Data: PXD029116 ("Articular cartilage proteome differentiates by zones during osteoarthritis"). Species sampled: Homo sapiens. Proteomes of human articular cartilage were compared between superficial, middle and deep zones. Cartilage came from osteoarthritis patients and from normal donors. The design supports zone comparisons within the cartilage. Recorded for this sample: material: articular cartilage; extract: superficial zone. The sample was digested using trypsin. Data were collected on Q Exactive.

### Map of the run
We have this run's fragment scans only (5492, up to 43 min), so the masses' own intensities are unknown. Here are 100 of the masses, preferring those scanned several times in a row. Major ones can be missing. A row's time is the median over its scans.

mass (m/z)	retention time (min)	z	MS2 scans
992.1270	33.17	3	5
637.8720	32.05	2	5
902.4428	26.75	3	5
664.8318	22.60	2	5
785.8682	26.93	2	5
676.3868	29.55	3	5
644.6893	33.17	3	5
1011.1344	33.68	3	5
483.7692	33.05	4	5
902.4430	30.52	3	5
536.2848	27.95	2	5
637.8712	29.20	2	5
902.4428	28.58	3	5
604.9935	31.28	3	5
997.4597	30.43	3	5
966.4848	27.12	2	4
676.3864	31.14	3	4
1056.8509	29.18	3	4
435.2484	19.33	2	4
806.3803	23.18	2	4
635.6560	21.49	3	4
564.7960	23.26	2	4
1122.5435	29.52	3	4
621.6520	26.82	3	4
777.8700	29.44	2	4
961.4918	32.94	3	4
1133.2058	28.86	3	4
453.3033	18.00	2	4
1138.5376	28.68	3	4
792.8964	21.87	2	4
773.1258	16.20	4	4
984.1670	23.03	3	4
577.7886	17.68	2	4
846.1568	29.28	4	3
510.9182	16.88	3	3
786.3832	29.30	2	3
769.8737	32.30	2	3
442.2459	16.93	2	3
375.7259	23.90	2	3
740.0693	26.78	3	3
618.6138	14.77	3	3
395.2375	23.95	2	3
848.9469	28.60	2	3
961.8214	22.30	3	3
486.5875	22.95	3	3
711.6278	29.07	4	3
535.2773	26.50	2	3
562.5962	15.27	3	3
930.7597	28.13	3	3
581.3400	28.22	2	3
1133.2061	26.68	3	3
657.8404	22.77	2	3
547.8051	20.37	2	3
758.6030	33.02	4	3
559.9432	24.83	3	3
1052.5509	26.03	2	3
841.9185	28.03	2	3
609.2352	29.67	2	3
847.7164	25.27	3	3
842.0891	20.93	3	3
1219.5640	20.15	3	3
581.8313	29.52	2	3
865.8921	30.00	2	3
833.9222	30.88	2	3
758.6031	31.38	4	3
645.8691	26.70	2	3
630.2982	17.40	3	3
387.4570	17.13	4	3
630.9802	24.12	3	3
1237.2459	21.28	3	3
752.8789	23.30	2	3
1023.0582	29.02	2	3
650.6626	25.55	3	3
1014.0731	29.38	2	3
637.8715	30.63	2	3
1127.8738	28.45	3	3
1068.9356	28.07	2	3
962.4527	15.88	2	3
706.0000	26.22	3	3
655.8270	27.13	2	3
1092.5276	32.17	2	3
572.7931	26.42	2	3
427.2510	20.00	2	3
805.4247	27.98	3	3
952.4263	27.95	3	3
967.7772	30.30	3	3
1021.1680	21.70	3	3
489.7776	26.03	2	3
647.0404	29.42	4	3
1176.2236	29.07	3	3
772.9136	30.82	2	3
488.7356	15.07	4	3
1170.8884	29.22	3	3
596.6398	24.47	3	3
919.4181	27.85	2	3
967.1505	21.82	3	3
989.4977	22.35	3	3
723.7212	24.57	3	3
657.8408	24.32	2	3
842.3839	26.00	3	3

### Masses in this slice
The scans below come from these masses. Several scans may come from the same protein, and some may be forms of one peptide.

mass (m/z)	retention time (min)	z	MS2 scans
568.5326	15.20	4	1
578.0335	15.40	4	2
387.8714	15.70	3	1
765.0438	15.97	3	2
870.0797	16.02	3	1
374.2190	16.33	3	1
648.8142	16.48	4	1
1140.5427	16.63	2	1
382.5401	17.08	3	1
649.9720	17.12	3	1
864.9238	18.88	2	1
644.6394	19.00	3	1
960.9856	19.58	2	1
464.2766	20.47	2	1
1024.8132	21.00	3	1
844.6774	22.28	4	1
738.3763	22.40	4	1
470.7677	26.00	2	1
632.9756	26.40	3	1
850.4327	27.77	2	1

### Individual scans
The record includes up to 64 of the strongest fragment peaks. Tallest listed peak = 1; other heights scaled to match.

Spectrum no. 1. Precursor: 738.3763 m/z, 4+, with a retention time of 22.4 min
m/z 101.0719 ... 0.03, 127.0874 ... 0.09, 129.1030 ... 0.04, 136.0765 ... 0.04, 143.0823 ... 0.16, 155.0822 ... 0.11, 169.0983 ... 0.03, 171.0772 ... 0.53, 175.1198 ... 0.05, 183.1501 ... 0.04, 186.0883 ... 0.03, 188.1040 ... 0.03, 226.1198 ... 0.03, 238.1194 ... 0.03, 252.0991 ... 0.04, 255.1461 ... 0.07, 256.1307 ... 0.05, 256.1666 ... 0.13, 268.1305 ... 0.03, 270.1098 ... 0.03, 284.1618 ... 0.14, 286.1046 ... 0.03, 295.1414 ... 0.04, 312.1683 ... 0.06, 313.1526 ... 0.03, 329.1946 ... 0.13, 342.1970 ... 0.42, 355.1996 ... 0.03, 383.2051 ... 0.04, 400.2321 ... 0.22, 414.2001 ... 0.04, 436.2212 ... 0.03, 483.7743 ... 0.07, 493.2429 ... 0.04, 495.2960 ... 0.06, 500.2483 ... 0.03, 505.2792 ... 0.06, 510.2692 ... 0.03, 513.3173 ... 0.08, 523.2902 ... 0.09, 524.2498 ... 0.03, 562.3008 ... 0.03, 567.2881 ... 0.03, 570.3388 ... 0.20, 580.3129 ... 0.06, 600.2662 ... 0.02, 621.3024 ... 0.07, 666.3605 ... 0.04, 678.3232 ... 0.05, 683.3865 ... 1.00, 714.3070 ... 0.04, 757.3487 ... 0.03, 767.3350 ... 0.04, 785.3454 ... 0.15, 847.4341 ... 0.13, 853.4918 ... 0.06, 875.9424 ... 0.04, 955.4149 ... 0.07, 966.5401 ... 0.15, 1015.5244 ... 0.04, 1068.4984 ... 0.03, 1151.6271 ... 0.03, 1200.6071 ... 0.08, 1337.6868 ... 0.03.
Rank 1: GPTGPIGPP(ox)GPAGQP(ox)GDKGEGGAP(ox)GLP(ox)GIAGPR, 65%
Interpreted peaks: y1 at 175.1198, y3 at 329.1946, y4 at 400.2321, y5 at 513.3173, y6 at 570.3388, y7 at 683.3865, y7²⁺ at 342.1970, y9 at 853.4918, y10 at 966.5401, y10²⁺ at 483.7743, y13 at 1151.6271, y15 at 1337.6868, y19²⁺ at 875.9424, b2 at 155.0822, b3 at 256.1307, b4 at 313.1526, b6 at 523.2902, b7 at 580.3129, b10 at 847.4341, b12 at 1015.5244, b14 at 1200.6071, y2-NH3 at 255.1461, y3-NH3 at 312.1683, y4-NH3 at 383.2051, y7-NH3 at 666.3605, b3-H2O at 238.1194, b4-H2O at 295.1414, b6-H2O at 505.2792, b7-H2O at 562.3008, a2 at 127.0874, a6 at 495.2960, int(P(ox)G-CO) at 143.0823, int(PA) at 169.0983, int(P(ox)G) at 171.0772, int(GQ) at 186.0883, int(GPA) at 226.1198, int(GPP(ox)) at 268.1305, int(P(ox)GL) at 284.1618, int(P(ox)GD) at 286.1046, int(AP(ox)GL) at 355.1996, int(P(ox)GDK) at 414.2001, int(PP(ox)GPA) at 436.2212, int(PP(ox)GPAG) at 493.2429, int(P(ox)GPAGQ) at 524.2498, int(P(ox)GDKGE) at 600.2662, immonium Q at 101.0719

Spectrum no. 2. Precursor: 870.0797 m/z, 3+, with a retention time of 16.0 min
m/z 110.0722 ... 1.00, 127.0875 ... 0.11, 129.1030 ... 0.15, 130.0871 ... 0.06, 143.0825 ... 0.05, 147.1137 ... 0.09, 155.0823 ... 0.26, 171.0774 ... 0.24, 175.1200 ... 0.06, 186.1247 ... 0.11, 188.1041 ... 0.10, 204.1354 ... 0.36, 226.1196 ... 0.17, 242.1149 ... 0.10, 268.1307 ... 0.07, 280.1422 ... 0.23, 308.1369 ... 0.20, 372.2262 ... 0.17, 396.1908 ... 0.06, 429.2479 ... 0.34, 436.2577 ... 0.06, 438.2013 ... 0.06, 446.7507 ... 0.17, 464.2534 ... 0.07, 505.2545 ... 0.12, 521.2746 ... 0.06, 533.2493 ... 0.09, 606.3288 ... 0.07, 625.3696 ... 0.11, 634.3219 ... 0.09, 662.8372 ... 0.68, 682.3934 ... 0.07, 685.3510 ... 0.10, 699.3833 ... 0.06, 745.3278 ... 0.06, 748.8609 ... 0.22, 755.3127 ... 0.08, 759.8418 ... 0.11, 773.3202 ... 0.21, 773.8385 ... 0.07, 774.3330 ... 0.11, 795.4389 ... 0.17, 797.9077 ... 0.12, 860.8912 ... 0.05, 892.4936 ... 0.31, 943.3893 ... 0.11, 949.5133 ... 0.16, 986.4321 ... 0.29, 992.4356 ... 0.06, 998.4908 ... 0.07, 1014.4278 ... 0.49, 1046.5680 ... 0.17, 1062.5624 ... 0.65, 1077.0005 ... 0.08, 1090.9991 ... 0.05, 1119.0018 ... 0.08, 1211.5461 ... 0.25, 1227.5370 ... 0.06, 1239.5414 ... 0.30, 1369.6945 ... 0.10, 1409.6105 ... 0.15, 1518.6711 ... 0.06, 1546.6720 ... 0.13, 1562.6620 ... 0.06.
Rank 1: GDRGENGSP(ox)GAPGAP(ox)GHP(ox)GPP(ox)GPVGPAGK, 75%
Interpreted peaks: y1 at 147.1137, y2 at 204.1354, y4 at 372.2262, y5 at 429.2479, y7 at 625.3696, y8 at 682.3934, y9 at 795.4389, y10 at 892.4936, y10²⁺ at 446.7507, y11 at 949.5133, y12 at 1062.5624, y15 at 1369.6945, y15²⁺ at 685.3510, y18²⁺ at 797.9077, b8 at 773.3202, b10 at 943.3893, b11 at 1014.4278, b14 at 1239.5414, b16 at 1409.6105, b17 at 1546.6720, b17²⁺ at 773.8385, b22²⁺ at 992.4356, b25²⁺ at 1119.0018, y1-H2O at 129.1030, y1-NH3 at 130.0871, y2-H2O at 186.1247, b8-H2O at 755.3127, a8 at 745.3278, a11 at 986.4321, a14 at 1211.5461, a17 at 1518.6711, int(PG-CO) at 127.0875, int(P(ox)G-CO) at 143.0825, int(PG) at 155.0823, int(P(ox)G) at 171.0774, int(GAP) at 226.1196, int(P(ox)GA) at 242.1149, int(P(ox)GP) at 268.1307, int(P(ox)GH) at 308.1369, int(P(ox)GAPG) at 396.1908, int(P(ox)GPP(ox)G) at 438.2013, int(PP(ox)GPV) at 464.2534, int(PP(ox)GPVG) at 521.2746, int(PGAP(ox)GH) at 533.2493, immonium H at 110.0722, b17²⁺ M+1 at 774.3330

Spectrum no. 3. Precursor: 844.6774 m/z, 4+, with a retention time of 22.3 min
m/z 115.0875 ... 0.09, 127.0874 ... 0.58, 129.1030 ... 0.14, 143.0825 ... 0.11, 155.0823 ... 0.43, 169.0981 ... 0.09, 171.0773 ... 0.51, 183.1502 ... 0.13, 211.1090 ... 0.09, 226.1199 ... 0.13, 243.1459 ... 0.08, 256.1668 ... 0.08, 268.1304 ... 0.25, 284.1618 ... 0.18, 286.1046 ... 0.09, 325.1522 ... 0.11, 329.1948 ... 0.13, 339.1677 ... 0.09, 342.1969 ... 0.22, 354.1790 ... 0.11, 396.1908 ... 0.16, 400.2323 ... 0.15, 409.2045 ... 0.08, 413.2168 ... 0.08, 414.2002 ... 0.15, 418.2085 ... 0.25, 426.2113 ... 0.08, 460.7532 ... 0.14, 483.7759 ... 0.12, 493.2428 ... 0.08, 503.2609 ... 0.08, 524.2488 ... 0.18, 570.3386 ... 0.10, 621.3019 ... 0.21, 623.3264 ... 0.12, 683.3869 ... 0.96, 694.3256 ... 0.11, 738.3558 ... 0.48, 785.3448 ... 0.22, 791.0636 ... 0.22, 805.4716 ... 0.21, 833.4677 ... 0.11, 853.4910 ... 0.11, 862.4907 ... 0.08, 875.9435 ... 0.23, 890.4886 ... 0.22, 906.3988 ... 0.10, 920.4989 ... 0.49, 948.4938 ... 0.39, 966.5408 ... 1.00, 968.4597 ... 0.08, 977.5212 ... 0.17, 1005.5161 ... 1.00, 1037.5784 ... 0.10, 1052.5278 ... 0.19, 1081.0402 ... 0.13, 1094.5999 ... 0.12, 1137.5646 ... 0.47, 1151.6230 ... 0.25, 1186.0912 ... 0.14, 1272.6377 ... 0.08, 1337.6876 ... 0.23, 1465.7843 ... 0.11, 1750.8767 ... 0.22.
Rank 1: DGPRGPTGPIGPP(ox)GPAGQP(ox)GDKGEGGAP(ox)GLP(ox)GIAGPR, 75%
Interpreted peaks: y3 at 329.1948, y4 at 400.2323, y6 at 570.3386, y7 at 683.3869, y7²⁺ at 342.1969, y9 at 853.4910, y10 at 966.5408, y10²⁺ at 483.7759, y11 at 1037.5784, y12 at 1094.5999, y13 at 1151.6230, y15 at 1337.6876, y16 at 1465.7843, y19 at 1750.8767, y19²⁺ at 875.9435, y23²⁺ at 1052.5278, y24²⁺ at 1081.0402, y25²⁺ at 1137.5646, y26²⁺ at 1186.0912, y26³⁺ at 791.0636, b4 at 426.2113, b8 at 738.3558, b9²⁺ at 418.2085, b10 at 948.4938, b11 at 1005.5161, b11²⁺ at 503.2609, b14 at 1272.6377, b9-H2O²⁺ at 409.2045, a10 at 920.4989, a11 at 977.5212, int(GP-CO) at 127.0874, int(P(ox)G-CO) at 143.0825, int(GP) at 155.0823, int(PA) at 169.0981, int(P(ox)G) at 171.0773, int(PP(ox)) at 211.1090, int(GPA) at 226.1199, int(GPP(ox)) at 268.1304, int(P(ox)GL) at 284.1618, int(P(ox)GD) at 286.1046, int(GPP(ox)G) at 325.1522, int(P(ox)GPA) at 339.1677, int(PAGQ) at 354.1790, int(P(ox)GPAG) at 396.1908, int(P(ox)GDK) at 414.2002, int(PP(ox)GPAG) at 493.2428, int(P(ox)GPAGQ) at 524.2488

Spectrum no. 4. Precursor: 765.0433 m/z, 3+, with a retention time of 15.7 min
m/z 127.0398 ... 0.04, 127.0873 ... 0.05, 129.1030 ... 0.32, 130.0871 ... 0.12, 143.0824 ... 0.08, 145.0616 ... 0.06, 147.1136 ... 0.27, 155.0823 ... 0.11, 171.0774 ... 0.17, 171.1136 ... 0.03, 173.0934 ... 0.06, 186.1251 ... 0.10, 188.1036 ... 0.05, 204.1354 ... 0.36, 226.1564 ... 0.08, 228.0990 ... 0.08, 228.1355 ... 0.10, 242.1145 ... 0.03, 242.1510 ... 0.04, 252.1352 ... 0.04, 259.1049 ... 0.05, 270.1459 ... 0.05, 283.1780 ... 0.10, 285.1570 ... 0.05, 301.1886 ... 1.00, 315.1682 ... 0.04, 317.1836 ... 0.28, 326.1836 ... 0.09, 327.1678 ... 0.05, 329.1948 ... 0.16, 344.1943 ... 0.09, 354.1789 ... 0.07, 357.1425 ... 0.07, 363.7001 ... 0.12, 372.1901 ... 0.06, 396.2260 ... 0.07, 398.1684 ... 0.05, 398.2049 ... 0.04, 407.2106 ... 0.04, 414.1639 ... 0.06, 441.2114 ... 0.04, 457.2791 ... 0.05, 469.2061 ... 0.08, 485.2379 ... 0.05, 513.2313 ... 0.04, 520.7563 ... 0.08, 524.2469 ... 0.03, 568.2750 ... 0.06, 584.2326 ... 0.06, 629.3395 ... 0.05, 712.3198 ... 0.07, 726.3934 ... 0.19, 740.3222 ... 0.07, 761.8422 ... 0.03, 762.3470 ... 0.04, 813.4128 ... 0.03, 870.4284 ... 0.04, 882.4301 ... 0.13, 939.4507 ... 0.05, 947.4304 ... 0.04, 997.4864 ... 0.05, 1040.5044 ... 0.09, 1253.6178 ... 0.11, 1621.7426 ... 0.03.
Rank 1: GGLGSP(ox)GPKGDKGEP(ox)GGP(ox)GADGVPGK, 75%
Interpreted peaks: y1 at 147.1136, y2 at 204.1354, y3 at 301.1886, y5 at 457.2791, y9 at 813.4128, y9²⁺ at 407.2106, y10 at 870.4284, y12 at 1040.5044, y12²⁺ at 520.7563, b3 at 228.1355, b4 at 285.1570, b5 at 372.1901, b6 at 485.2379, b11 at 939.4507, b14 at 1253.6178, b22²⁺ at 947.4304, y1-H2O at 129.1030, y1-NH3 at 130.0871, y2-H2O at 186.1251, y3-H2O at 283.1780, y9-H2O²⁺ at 398.2049, b5-H2O at 354.1789, b7-H2O at 524.2469, a5 at 344.1943, int(GP-CO) at 127.0873, int(P(ox)G-CO) at 143.0824, int(GS) at 145.0616, int(GP) at 155.0823, int(P(ox)G) at 171.0774, int(GL) at 171.1136, int(PK) at 226.1564, int(P(ox)GG) at 228.0990, int(P(ox)GA) at 242.1145, int(KGE) at 315.1682, int(GEP(ox)G) at 357.1425, int(P(ox)GPK) at 396.2260, int(P(ox)GGP(ox)G) at 398.1684, int(P(ox)GADG) at 414.1639, int(P(ox)GGP(ox)GA) at 469.2061, int(P(ox)GADGV) at 513.2313, int(P(ox)GPKGD) at 568.2750

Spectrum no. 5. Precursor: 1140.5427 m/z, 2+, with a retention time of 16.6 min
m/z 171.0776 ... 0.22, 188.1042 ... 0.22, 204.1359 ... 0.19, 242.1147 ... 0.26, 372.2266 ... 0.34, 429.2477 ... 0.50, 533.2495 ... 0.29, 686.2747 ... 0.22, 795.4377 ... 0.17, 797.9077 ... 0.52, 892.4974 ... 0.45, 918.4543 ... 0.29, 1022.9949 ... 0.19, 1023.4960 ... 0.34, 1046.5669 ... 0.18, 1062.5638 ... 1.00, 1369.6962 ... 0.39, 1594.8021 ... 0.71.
Rank 1: GENGSP(ox)GAPGAP(ox)GHP(ox)GPP(ox)GPVGPAGK, 35%
Interpreted peaks: y2 at 204.1359, y4 at 372.2266, y5 at 429.2477, y9 at 795.4377, y10 at 892.4974, y12 at 1062.5638, y15 at 1369.6962, y18 at 1594.8021, y18²⁺ at 797.9077, y21²⁺ at 918.4543, b8 at 686.2747, int(P(ox)G) at 171.0776, int(P(ox)GA) at 242.1147, int(PGAP(ox)GH) at 533.2495

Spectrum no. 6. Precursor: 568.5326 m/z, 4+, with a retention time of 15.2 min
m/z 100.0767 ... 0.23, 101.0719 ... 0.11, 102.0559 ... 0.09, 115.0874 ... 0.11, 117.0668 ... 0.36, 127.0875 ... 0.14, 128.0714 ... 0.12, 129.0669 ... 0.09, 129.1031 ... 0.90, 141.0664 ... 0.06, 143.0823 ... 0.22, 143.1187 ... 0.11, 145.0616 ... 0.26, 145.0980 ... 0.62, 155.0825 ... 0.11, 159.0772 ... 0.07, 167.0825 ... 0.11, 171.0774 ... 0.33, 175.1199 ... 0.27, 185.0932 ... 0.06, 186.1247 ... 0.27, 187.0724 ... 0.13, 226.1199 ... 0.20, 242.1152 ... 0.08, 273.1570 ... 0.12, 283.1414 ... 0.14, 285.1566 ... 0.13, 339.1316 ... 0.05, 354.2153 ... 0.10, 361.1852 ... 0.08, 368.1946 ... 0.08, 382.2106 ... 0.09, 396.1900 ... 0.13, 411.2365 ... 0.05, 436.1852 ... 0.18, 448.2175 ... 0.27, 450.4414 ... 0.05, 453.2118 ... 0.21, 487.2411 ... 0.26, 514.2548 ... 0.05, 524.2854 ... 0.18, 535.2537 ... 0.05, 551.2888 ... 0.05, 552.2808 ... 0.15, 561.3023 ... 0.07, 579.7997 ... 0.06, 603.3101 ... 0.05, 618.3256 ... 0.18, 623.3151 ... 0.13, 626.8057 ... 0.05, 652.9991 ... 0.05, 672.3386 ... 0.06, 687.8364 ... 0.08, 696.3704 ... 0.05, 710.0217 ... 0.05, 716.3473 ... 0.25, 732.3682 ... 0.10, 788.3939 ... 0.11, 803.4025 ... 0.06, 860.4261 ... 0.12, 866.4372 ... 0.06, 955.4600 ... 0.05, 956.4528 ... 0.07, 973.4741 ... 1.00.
Rank 1: no confident match

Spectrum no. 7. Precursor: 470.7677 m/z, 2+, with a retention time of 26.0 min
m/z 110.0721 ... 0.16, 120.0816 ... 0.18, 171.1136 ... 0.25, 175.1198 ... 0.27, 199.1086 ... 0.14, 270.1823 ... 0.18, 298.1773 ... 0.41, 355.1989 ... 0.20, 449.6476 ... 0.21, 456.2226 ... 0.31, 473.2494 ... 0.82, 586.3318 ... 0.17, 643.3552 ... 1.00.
Rank 1: LSPGPGSGLR, 90%
Interpreted peaks: y1 at 175.1198, y6 at 586.3318, y7 at 643.3552, b3 at 298.1773, b4 at 355.1989, a3 at 270.1823, int(GL) at 171.1136

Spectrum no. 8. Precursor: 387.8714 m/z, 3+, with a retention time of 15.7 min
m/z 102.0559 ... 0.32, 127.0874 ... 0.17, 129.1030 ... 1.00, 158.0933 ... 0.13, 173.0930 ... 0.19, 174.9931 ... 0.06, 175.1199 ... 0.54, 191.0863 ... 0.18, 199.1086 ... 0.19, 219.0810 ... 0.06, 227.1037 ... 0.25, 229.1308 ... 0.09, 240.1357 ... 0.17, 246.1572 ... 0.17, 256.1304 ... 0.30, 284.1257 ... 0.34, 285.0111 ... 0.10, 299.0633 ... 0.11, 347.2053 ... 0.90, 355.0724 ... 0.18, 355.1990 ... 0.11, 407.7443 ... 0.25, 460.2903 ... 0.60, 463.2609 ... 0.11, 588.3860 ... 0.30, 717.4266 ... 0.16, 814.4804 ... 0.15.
Rank 1: M(ox)AEPEKLTAR, 99%
Interpreted peaks: y1 at 175.1199, y2 at 246.1572, y3 at 347.2053, y4 at 460.2903, y5 at 588.3860, y6 at 717.4266, y7 at 814.4804, y7²⁺ at 407.7443, b2 at 219.0810, y1-NH3 at 158.0933, y2-NH3 at 229.1308, y8-H2O²⁺ at 463.2609, b3-CH4SO at 284.1257, a2 at 191.0863, int(TA) at 173.0930, int(EP-CO) at 199.1086, int(EP) at 227.1037, int(PEK) at 355.1990, immonium E at 102.0559

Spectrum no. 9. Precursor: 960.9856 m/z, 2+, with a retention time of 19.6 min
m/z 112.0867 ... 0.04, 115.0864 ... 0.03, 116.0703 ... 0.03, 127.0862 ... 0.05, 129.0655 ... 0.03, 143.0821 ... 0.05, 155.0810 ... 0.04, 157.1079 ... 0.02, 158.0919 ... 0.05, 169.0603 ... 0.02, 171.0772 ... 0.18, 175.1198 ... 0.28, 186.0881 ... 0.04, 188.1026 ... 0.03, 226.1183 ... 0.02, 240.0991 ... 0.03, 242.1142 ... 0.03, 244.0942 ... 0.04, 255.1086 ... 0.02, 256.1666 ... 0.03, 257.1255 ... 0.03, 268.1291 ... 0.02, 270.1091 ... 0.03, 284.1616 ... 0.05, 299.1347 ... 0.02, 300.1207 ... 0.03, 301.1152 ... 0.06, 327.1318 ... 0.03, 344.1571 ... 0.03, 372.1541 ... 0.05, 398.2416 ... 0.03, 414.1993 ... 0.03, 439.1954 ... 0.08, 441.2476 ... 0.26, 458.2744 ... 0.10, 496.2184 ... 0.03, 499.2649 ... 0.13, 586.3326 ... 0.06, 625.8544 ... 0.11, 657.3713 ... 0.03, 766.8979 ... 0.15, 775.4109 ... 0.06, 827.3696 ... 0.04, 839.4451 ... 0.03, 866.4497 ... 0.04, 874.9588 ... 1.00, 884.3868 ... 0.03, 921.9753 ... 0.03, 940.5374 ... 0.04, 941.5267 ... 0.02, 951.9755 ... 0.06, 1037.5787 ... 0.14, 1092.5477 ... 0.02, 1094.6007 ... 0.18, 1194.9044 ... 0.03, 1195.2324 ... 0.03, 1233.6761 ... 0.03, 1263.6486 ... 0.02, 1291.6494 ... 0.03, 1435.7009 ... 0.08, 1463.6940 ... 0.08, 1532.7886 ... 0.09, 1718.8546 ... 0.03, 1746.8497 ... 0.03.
Rank 1: GDAGAP(ox)GERGPP(ox)GLAGAP(ox)GLR, 70%
Interpreted peaks: y1 at 175.1198, y4 at 458.2744, y6 at 586.3326, y7 at 657.3713, y11 at 1037.5787, y12 at 1094.6007, y13²⁺ at 625.8544, y16²⁺ at 775.4109, y18²⁺ at 839.4451, y19²⁺ at 874.9588, b3 at 244.0942, b4 at 301.1152, b5 at 372.1541, b9 at 827.3696, b10 at 884.3868, b17 at 1463.6940, b20 at 1746.8497, y1-H2O at 157.1079, y1-NH3 at 158.0919, y4-NH3 at 441.2476, y13-NH3 at 1233.6761, y16-NH3 at 1532.7886, y16-NH3²⁺ at 766.8979, y19-NH3²⁺ at 866.4497, a5 at 344.1571, a17 at 1435.7009, a20 at 1718.8546, precursor-H2O²⁺ at 951.9755, int(GP-CO) at 127.0862, int(AG) at 129.0655, int(P(ox)G-CO) at 143.0821, int(GP) at 155.0810, int(P(ox)G) at 171.0772, int(GAP(ox)) at 242.1142, int(GPP(ox)) at 268.1291, int(P(ox)GL) at 284.1616, int(GAP(ox)G) at 299.1347, int(P(ox)GE) at 300.1207, immonium R-NH3 at 112.0867

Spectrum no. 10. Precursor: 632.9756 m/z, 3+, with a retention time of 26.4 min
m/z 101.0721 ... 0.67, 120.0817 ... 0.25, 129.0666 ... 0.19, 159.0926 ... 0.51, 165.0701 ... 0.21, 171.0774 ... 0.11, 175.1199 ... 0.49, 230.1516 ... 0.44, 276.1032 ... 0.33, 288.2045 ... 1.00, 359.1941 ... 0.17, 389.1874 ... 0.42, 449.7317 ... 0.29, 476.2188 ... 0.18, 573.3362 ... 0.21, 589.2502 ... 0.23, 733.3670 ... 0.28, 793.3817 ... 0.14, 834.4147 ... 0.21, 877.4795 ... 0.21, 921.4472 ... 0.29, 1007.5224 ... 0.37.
Rank 1: M(ox)QISMLQQSTC(cam)GLDLR, 99%
Interpreted peaks: y1 at 175.1199, y2 at 288.2045, y5 at 573.3362, y6 at 733.3670, y7 at 834.4147, y8 at 921.4472, b2 at 276.1032, b3 at 389.1874, b4 at 476.2188, b5-H2O at 589.2502, immonium Q at 101.0721

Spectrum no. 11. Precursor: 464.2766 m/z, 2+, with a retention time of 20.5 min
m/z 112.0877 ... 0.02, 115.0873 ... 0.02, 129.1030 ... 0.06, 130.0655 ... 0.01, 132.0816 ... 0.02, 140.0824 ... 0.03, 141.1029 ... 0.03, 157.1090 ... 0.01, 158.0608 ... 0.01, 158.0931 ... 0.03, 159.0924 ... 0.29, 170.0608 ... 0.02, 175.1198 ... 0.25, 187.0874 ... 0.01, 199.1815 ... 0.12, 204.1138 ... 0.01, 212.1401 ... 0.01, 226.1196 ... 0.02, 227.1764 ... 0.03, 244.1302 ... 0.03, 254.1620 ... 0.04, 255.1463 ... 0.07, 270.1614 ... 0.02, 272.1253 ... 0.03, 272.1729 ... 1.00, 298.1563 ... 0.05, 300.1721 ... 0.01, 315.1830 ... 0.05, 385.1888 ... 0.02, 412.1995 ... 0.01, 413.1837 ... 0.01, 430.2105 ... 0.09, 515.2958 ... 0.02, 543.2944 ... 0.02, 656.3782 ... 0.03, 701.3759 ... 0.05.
Rank 1: LLWKDPR, 95%
Interpreted peaks: y1 at 175.1198, y2 at 272.1729, y4 at 515.2958, y5 at 701.3759, b2 at 227.1764, b5 at 656.3782, y1-H2O at 157.1090, y1-NH3 at 158.0931, y2-H2O at 254.1620, y2-NH3 at 255.1463, a2 at 199.1815, int(KD) at 244.1302, int(LW) at 300.1721, int(WK) at 315.1830, int(WKD) at 430.2105, int(LWKD) at 543.2944, immonium R-NH3 at 112.0877, immonium W at 159.0924

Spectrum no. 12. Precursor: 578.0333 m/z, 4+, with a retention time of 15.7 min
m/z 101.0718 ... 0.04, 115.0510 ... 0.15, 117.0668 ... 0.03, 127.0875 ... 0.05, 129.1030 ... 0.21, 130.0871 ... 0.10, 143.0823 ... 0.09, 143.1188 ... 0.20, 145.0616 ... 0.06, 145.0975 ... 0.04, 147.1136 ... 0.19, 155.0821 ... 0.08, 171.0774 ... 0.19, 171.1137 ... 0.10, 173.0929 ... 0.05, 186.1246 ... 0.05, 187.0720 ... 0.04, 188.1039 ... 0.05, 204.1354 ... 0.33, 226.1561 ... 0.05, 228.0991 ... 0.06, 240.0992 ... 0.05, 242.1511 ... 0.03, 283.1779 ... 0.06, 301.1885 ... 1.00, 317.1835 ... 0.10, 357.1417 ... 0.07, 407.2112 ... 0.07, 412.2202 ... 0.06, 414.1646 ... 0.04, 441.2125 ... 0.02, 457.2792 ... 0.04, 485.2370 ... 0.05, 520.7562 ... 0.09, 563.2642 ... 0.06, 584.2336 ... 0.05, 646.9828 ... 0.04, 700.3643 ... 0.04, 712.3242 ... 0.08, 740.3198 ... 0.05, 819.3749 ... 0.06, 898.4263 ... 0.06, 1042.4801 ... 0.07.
Rank 1: GGLGSP(ox)GP(ox)KGDKGEP(ox)GGP(ox)GADGVPGK, 35%
Interpreted peaks: y1 at 147.1136, y2 at 204.1354, y3 at 301.1885, y5 at 457.2792, y8 at 700.3643, y9²⁺ at 407.2112, y12²⁺ at 520.7562, b2 at 115.0510, b6 at 485.2370, y1-H2O at 129.1030, y1-NH3 at 130.0871, y2-H2O at 186.1246, y3-H2O at 283.1779, int(GS-CO) at 117.0668, int(PG-CO) at 127.0875, int(P(ox)G-CO) at 143.0823, int(GL-CO) at 143.1188, int(GS) at 145.0616, int(PG) at 155.0821, int(P(ox)G) at 171.0774, int(GL) at 171.1137, int(GE) at 187.0720, int(P(ox)GG) at 228.0991, int(P(ox)K) at 242.1511, int(GEP(ox)G) at 357.1417, int(P(ox)GP(ox)K) at 412.2202, int(P(ox)GADG) at 414.1646

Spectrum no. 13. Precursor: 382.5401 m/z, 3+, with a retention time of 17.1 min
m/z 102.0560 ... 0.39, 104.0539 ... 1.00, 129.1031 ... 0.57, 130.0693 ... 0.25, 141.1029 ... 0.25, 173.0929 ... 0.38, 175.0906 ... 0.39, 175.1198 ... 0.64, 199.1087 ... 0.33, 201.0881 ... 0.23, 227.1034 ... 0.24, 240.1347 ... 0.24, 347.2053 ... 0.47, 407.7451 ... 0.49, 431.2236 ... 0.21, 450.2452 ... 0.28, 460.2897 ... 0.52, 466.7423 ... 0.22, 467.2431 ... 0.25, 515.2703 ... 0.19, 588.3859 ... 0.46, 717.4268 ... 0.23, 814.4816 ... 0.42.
Compared with scan 8, the neutral mass is about 15.99 Da lighter. The peaks in common include that scan's y1, y3, y4, y5, y6, y7 and y7²⁺.
Rank 1: MAEPEKLTAR, 99%
Interpreted peaks: y1 at 175.1198, y3 at 347.2053, y4 at 460.2897, y5 at 588.3859, y6 at 717.4268, y7 at 814.4816, y7²⁺ at 407.7451, a2 at 175.0906, int(TA) at 173.0929, int(EP-CO) at 199.1087, int(AE) at 201.0881, int(EP) at 227.1034, immonium E at 102.0560, immonium M at 104.0539

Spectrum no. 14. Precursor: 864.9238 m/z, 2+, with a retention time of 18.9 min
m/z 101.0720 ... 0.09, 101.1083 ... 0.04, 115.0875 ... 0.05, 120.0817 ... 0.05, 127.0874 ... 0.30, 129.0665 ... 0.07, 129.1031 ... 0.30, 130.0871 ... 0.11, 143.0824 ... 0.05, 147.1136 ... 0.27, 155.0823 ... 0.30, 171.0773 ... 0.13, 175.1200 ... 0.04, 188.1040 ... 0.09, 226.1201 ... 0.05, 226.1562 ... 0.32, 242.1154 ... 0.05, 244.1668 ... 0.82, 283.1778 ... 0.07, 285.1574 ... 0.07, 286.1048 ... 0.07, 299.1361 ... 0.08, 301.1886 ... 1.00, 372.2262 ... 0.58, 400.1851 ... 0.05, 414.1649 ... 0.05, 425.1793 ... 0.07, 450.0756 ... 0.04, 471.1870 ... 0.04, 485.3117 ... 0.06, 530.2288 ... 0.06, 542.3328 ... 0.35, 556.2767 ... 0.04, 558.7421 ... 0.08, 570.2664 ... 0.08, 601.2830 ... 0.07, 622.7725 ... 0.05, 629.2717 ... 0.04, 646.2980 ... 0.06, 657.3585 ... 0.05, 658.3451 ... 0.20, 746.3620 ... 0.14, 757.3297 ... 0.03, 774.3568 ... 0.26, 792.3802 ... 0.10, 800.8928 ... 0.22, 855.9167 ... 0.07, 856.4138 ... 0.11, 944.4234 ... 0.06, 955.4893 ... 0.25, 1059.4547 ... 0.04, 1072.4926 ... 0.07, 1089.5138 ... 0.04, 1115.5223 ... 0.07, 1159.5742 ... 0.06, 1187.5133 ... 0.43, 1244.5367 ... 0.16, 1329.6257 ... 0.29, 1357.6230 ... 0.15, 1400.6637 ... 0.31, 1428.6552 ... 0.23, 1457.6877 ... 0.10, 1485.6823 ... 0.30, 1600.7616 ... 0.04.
Rank 1: GAP(ox)GNRGFP(ox)GSDGLP(ox)GPK, 35%
Interpreted peaks: y1 at 147.1136, y2 at 244.1668, y3 at 301.1886, y16²⁺ at 800.8928, b2 at 129.0665, b3 at 242.1154, b4 at 299.1361, b15 at 1428.6552, b16 at 1485.6823, y1-H2O at 129.1031, y1-NH3 at 130.0871, y2-H2O at 226.1562, y3-H2O at 283.1778, y16-NH3²⁺ at 792.3802, a2 at 101.0720, a15 at 1400.6637, a16 at 1457.6877, precursor-H2O²⁺ at 855.9167, precursor-NH3²⁺ at 856.4138, immonium K at 101.1083, immonium F at 120.0817

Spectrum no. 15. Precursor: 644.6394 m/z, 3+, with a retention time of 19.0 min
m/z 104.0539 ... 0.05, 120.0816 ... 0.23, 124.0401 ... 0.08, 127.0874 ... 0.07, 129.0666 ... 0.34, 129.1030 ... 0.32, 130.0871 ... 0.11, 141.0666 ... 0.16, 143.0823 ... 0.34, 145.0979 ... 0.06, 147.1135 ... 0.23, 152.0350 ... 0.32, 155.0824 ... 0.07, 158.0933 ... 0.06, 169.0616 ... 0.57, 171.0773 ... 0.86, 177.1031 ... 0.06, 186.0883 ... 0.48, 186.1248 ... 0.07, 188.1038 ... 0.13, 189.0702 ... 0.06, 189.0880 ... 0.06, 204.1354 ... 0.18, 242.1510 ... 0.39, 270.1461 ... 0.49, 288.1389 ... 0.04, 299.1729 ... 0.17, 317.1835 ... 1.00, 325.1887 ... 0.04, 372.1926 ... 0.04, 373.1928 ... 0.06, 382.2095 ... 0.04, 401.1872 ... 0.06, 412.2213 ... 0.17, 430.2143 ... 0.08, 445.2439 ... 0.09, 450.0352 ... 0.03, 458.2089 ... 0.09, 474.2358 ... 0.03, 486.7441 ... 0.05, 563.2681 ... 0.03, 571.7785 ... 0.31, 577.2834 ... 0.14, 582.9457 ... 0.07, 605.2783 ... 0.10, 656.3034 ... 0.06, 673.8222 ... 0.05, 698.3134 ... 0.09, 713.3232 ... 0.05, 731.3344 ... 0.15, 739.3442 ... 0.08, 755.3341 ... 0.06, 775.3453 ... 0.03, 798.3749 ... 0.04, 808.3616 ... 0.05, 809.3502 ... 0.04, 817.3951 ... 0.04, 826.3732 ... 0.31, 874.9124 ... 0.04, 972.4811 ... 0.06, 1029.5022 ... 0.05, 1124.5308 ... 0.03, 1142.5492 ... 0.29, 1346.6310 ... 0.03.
Rank 1: GQP(ox)GVMGFP(ox)GP(ox)KGNDGAP(ox)GK, 90%
Interpreted peaks: y1 at 147.1135, y2 at 204.1354, y3 at 317.1835, y5 at 445.2439, y8 at 731.3344, y9²⁺ at 430.2143, y10 at 972.4811, y10²⁺ at 486.7441, y11 at 1029.5022, y12 at 1142.5492, y12²⁺ at 571.7785, y14 at 1346.6310, y14²⁺ at 673.8222, y15²⁺ at 739.3442, y17²⁺ at 817.3951, y18³⁺ at 582.9457, b2 at 186.0883, b17²⁺ at 808.3616, y1-H2O at 129.1030, y1-NH3 at 130.0871, y2-H2O at 186.1248, y3-H2O at 299.1729, y7-H2O at 656.3034, y8-H2O at 713.3232, y12-H2O at 1124.5308, y12-NH3²⁺ at 563.2681, b2-NH3 at 169.0616, a2 at 158.0933, int(GA) at 129.0666, int(P(ox)G-CO) at 143.0823, int(P(ox)G) at 171.0773, int(MG) at 189.0702, int(P(ox)K) at 242.1510, int(P(ox)GV) at 270.1461, int(GVM) at 288.1389, int(P(ox)GVM) at 401.1872, int(P(ox)GP(ox)K) at 412.2213, int(P(ox)GVMG) at 458.2089, int(P(ox)GVMGF) at 605.2783, immonium M at 104.0539, immonium F at 120.0816

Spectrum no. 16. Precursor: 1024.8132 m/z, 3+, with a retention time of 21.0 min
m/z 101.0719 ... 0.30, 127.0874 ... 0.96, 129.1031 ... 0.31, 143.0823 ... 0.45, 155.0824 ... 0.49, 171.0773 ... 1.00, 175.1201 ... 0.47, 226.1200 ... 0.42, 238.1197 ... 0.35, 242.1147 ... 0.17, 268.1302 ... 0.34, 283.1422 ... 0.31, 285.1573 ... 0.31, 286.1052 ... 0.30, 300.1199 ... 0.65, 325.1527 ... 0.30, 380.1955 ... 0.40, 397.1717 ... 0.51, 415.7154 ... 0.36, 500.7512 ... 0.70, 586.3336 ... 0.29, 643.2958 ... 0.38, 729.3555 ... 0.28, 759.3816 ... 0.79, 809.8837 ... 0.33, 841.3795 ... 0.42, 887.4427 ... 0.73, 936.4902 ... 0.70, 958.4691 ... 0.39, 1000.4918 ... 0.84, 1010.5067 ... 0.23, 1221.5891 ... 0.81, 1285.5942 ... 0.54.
Rank 1: GPQGLQGQQGGAGPTGPP(ox)GEP(ox)GDP(ox)GPM(ox)GPIGSR, 20% / GPQGLQGQQGGAGPTGPP(ox)GEP(ox)GDP(ox)GP(ox)MGPIGSR, 15%
The site of the modification is ambiguous.
Interpreted peaks (top candidate): y1 at 175.1201, y6 at 586.3336, y8²⁺ at 415.7154, y9 at 887.4427, y10 at 1000.4918, y10²⁺ at 500.7512, y13 at 1285.5942, y13²⁺ at 643.2958, y17²⁺ at 841.3795, b2 at 155.0824, b3 at 283.1422, y6-NH3²⁺ at 285.1573, y10-CH4SO at 936.4902, y13-CH4SO at 1221.5891, a2 at 127.0874, int(P(ox)G-CO) at 143.0823, int(P(ox)G) at 171.0773, int(PQ) at 226.1200, int(GPP(ox)) at 268.1302, int(P(ox)GD) at 286.1052, int(P(ox)GE) at 300.1199, int(GPP(ox)G) at 325.1527, int(PP(ox)GE) at 397.1717, immonium Q at 101.0719

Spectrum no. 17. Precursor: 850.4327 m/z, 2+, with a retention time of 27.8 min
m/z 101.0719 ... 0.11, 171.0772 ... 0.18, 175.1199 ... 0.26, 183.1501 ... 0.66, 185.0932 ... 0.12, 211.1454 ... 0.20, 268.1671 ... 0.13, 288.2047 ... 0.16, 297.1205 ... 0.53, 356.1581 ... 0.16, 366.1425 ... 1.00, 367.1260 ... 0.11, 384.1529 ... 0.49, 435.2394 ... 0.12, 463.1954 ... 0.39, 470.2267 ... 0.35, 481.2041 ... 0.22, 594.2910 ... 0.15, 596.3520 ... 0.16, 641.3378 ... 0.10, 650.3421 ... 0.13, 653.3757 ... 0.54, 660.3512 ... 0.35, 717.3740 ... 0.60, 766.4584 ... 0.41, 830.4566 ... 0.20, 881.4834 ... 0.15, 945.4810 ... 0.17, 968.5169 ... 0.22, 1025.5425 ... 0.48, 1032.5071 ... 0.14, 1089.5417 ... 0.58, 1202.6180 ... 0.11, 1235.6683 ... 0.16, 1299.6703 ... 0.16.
Rank 1: QGQSPLGSDLGPQM(ox)LR, 85% / QGQSPLGSDLGP(ox)QMLR, 15%
The site of the modification is ambiguous.
Interpreted peaks (top candidate): y1 at 175.1199, y2 at 288.2047, y3 at 435.2394, y5 at 660.3512, y6 at 717.3740, y7 at 830.4566, y8 at 945.4810, y9 at 1032.5071, y10 at 1089.5417, y11 at 1202.6180, y12 at 1299.6703, y12²⁺ at 650.3421, y5-CH4SO at 596.3520, y6-CH4SO at 653.3757, y7-CH4SO at 766.4584, y8-CH4SO at 881.4834, y9-CH4SO at 968.5169, y10-CH4SO at 1025.5425, y12-H2O²⁺ at 641.3378, b3-NH3 at 297.1205, b4-NH3 at 384.1529, b5-NH3 at 481.2041, b6-NH3 at 594.2910, a1 at 101.0719, int(PL-CO) at 183.1501, int(SP) at 185.0932, int(PL) at 211.1454, int(PLG) at 268.1671, int(PLGSD) at 470.2267

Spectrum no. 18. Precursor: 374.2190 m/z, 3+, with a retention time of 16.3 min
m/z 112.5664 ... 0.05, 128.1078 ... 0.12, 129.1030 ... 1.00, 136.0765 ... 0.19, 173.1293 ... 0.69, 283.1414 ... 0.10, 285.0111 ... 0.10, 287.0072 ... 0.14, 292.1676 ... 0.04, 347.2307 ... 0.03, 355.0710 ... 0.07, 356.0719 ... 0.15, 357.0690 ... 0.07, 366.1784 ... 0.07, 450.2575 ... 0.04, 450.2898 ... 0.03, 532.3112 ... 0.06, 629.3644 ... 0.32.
Rank 1: KYNLQEVVK, 80%
Interpreted peaks: y3²⁺ at 173.1293, b2 at 292.1676, y1-H2O at 129.1030, immonium Y at 136.0765

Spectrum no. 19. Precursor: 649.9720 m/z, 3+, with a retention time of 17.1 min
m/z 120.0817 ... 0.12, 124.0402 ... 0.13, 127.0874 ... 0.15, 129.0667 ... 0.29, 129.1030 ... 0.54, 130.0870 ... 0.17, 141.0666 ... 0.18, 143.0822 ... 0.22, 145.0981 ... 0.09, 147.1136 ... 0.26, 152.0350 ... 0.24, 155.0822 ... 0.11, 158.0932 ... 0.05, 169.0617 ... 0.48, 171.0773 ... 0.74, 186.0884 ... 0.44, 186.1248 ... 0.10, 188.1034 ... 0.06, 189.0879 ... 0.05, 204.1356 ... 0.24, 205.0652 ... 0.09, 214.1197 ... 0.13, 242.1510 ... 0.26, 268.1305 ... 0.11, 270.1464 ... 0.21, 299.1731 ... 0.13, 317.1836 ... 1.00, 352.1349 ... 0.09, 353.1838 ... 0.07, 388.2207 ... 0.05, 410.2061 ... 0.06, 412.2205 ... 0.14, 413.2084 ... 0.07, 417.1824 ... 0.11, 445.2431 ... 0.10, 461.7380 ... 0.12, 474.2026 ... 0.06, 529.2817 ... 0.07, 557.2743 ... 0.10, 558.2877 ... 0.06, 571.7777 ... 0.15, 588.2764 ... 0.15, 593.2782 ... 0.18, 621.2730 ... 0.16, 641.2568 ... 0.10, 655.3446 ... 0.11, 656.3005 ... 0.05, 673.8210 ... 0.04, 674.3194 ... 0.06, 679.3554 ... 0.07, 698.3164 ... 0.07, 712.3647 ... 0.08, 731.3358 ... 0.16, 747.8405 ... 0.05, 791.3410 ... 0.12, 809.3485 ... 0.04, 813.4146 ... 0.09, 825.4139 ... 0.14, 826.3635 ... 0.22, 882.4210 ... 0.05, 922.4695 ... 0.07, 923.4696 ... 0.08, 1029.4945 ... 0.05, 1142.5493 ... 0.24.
Compared with scan 15, the neutral mass is about 16.00 Da heavier. The peaks in common include scan 15's y2, y3, y5, y8, y11, y12, y12²⁺ and y14²⁺. Moved by the same mass, divided by the ion's charge: scan 15's y18³⁺ to 588.2764.
Rank 1: GQP(ox)GVM(ox)GFP(ox)GP(ox)KGNDGAP(ox)GK, 70%
Interpreted peaks: y1 at 147.1136, y2 at 204.1356, y3 at 317.1836, y4 at 388.2207, y5 at 445.2431, y7 at 674.3194, y8 at 731.3358, y11 at 1029.4945, y12 at 1142.5493, y12²⁺ at 571.7777, y14²⁺ at 673.8210, y18³⁺ at 588.2764, b2 at 186.0884, y1-H2O at 129.1030, y1-NH3 at 130.0870, y2-H2O at 186.1248, y3-H2O at 299.1731, y7-H2O at 656.3005, b2-NH3 at 169.0617, a2 at 158.0932, int(P(ox)GV) at 270.1464, int(M(ox)GF) at 352.1349, int(P(ox)GP(ox)K) at 412.2205, int(P(ox)GVM(ox)) at 417.1824, int(P(ox)GVM(ox)G) at 474.2026, int(P(ox)GVM(ox)GF) at 621.2730, immonium F at 120.0817

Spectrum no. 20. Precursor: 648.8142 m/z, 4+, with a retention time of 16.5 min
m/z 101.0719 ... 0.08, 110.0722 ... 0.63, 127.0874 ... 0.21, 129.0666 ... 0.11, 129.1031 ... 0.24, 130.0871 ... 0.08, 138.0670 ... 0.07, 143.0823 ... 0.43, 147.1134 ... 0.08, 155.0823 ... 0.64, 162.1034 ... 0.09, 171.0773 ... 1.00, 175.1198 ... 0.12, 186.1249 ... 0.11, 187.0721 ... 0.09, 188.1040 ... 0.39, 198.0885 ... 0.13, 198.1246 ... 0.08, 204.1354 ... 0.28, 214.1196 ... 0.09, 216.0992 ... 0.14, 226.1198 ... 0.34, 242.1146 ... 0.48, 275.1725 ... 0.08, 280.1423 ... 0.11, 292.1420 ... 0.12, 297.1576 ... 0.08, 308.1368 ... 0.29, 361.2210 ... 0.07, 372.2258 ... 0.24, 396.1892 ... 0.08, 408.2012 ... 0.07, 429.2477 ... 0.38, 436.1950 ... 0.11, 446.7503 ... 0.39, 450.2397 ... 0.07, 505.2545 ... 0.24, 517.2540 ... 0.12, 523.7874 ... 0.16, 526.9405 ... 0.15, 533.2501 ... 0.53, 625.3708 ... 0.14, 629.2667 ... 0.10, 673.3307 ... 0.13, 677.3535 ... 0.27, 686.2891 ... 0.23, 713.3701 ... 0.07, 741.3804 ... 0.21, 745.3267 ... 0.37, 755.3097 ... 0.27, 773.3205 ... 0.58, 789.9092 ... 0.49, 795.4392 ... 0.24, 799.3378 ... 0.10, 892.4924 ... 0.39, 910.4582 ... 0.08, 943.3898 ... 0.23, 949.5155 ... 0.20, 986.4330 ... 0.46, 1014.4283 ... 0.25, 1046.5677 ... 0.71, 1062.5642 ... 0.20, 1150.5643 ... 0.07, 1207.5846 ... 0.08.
Rank 1: GDRGENGSP(ox)GAPGAP(ox)GHPGPP(ox)GPVGPAGK, 70%
Interpreted peaks: y1 at 147.1134, y2 at 204.1354, y3 at 275.1725, y4 at 372.2258, y5 at 429.2477, y7 at 625.3708, y9 at 795.4392, y10 at 892.4924, y10²⁺ at 446.7503, y11 at 949.5155, y12 at 1046.5677, y12²⁺ at 523.7874, y15²⁺ at 677.3535, y17²⁺ at 741.3804, y18²⁺ at 789.9092, y18³⁺ at 526.9405, y21²⁺ at 910.4582, b6 at 629.2667, b7 at 686.2891, b8 at 773.3205, b10 at 943.3898, b11 at 1014.4283, y1-H2O at 129.1031, y1-NH3 at 130.0871, y2-H2O at 186.1249, b8-H2O at 755.3097, a8 at 745.3267, a11 at 986.4330, int(GA-CO) at 101.0719, int(PG-CO) at 127.0874, int(GA) at 129.0666, int(P(ox)G-CO) at 143.0823, int(PG) at 155.0823, int(P(ox)G) at 171.0773, int(GE) at 187.0721, int(GAP) at 226.1198, int(P(ox)GA) at 242.1146, int(GHP) at 292.1420, int(APGA) at 297.1576, int(P(ox)GH) at 308.1368, int(P(ox)GAPG) at 396.1892, int(PGAP(ox)GH) at 533.2501, immonium H at 110.0722

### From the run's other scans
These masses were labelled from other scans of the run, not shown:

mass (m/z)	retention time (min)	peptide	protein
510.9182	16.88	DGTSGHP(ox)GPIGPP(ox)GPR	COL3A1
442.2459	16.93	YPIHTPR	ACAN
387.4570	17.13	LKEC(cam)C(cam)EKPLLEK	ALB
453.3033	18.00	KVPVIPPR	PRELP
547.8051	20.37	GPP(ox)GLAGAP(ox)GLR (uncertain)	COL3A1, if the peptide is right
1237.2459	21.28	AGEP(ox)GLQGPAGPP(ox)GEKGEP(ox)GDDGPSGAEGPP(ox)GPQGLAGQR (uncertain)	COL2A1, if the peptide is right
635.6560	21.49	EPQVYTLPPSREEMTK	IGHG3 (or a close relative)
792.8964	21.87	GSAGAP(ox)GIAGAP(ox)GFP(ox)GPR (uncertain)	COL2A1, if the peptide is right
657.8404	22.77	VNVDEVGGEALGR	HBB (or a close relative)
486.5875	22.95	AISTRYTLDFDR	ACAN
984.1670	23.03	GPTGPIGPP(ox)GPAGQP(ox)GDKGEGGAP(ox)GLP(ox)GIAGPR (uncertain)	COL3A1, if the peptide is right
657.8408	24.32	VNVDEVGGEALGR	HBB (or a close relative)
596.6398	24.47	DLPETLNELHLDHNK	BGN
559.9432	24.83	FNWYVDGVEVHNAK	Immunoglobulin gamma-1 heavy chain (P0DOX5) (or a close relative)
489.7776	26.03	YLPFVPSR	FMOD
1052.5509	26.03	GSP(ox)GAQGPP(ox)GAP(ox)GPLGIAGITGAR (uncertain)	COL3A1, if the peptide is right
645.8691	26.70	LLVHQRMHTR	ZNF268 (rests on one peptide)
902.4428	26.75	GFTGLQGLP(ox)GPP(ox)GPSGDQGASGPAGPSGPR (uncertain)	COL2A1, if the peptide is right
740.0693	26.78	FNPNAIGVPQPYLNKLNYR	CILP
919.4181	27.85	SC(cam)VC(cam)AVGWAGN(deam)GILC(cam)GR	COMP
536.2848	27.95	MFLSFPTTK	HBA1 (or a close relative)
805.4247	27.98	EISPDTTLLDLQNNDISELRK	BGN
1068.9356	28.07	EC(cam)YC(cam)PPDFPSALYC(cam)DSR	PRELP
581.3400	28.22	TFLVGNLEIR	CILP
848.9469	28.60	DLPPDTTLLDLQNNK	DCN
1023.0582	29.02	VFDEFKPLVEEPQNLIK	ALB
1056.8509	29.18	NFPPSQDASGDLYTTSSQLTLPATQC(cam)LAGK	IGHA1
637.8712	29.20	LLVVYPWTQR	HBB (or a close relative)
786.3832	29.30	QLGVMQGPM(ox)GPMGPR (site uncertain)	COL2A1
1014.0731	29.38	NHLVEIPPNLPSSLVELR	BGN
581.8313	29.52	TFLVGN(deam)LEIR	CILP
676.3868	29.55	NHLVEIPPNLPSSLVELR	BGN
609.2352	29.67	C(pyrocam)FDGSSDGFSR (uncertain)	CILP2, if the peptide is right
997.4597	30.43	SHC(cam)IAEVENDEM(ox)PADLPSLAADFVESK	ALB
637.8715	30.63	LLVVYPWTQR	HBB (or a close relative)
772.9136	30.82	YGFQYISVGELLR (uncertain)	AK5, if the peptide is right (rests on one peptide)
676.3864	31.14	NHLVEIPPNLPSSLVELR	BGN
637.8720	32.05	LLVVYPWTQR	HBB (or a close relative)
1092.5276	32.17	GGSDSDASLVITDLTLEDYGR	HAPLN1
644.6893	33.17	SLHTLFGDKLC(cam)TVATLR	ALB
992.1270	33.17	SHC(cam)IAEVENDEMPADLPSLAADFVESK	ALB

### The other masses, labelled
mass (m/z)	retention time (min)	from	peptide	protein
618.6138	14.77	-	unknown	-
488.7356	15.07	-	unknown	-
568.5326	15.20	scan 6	unknown	-
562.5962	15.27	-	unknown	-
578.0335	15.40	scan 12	GGLGSP(ox)GP(ox)KGDKGEP(ox)GGP(ox)GADGVPGK (only a guess)	COL3A1, if the peptide is right
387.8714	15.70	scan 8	M(ox)AEPEKLTAR	SRPX2
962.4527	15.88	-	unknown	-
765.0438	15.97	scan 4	GGLGSP(ox)GPKGDKGEP(ox)GGP(ox)GADGVPGK (uncertain)	COL3A1, if the peptide is right
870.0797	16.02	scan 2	GDRGENGSP(ox)GAPGAP(ox)GHP(ox)GPP(ox)GPVGPAGK (uncertain)	COL3A1, if the peptide is right
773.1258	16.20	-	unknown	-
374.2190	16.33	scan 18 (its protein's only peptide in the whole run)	KYNLQEVVK (uncertain)	THUMPD1, if the peptide is right (rests on one peptide)
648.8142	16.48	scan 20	GDRGENGSP(ox)GAPGAP(ox)GHPGPP(ox)GPVGPAGK (uncertain)	COL3A1, if the peptide is right
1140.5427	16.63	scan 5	GENGSP(ox)GAPGAP(ox)GHP(ox)GPP(ox)GPVGPAGK (only a guess)	COL3A1, if the peptide is right
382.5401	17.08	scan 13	MAEPEKLTAR	SRPX2
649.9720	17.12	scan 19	GQP(ox)GVM(ox)GFP(ox)GP(ox)KGNDGAP(ox)GK (uncertain)	COL3A1, if the peptide is right
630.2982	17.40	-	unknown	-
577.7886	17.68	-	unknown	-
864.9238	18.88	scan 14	GAP(ox)GNRGFP(ox)GSDGLP(ox)GPK (only a guess)	COL5A2, if the peptide is right
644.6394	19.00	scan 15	GQP(ox)GVMGFP(ox)GP(ox)KGNDGAP(ox)GK	COL3A1
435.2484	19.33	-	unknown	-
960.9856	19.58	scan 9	GDAGAP(ox)GERGPP(ox)GLAGAP(ox)GLR (uncertain)	COL3A1, if the peptide is right
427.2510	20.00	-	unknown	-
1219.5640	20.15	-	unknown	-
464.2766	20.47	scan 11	LLWKDPR	COMP
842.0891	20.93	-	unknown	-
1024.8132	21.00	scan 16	GPQGLQGQQGGAGPTGPP(ox)GEP(ox)GDP(ox)GPM(ox)GPIGSR (only a guess)	COL5A2, if the peptide is right
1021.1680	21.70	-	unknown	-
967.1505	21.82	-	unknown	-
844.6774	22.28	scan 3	DGPRGPTGPIGPP(ox)GPAGQP(ox)GDKGEGGAP(ox)GLP(ox)GIAGPR (uncertain)	COL3A1, if the peptide is right
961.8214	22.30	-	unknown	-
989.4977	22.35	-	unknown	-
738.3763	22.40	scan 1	GPTGPIGPP(ox)GPAGQP(ox)GDKGEGGAP(ox)GLP(ox)GIAGPR (uncertain)	COL3A1, if the peptide is right
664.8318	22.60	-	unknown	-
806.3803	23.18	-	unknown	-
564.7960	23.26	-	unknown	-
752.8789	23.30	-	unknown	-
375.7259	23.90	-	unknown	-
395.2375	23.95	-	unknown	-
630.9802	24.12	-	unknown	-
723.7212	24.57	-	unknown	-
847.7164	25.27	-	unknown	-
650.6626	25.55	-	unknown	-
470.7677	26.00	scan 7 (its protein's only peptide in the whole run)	LSPGPGSGLR	ASTN2 (rests on one peptide)
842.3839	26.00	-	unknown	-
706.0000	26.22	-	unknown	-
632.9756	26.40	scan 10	M(ox)QISMLQQSTC(cam)GLDLR	SRPX2
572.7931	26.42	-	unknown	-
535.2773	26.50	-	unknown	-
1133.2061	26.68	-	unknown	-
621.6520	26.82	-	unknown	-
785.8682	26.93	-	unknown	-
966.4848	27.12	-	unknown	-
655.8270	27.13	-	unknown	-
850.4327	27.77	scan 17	QGQSPLGSDLGPQM(ox)LR (site uncertain)	COMP
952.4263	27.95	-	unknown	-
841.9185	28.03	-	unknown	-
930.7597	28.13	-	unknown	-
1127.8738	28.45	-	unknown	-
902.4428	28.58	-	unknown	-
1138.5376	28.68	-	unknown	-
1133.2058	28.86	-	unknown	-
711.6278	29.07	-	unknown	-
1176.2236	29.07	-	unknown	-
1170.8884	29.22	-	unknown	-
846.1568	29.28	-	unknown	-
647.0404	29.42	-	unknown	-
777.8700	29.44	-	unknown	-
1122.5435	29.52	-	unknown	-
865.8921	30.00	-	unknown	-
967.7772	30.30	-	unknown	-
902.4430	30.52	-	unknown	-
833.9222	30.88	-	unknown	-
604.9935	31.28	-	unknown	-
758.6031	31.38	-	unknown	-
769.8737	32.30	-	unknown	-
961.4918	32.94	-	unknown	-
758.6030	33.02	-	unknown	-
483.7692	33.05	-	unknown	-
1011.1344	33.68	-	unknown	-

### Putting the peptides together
- Scans 8, 10 and 13: 2 peptides of Sushi repeat-containing protein SRPX2 (SRPX2, O60687). These scans cover residues 193-202 and 359-374 of its 465 residues.
- Scans 11 and 17: 2 peptides of Cartilage oligomeric matrix protein (COMP, P49747). These scans cover residues 21-36 and 666-672 of its 757 residues.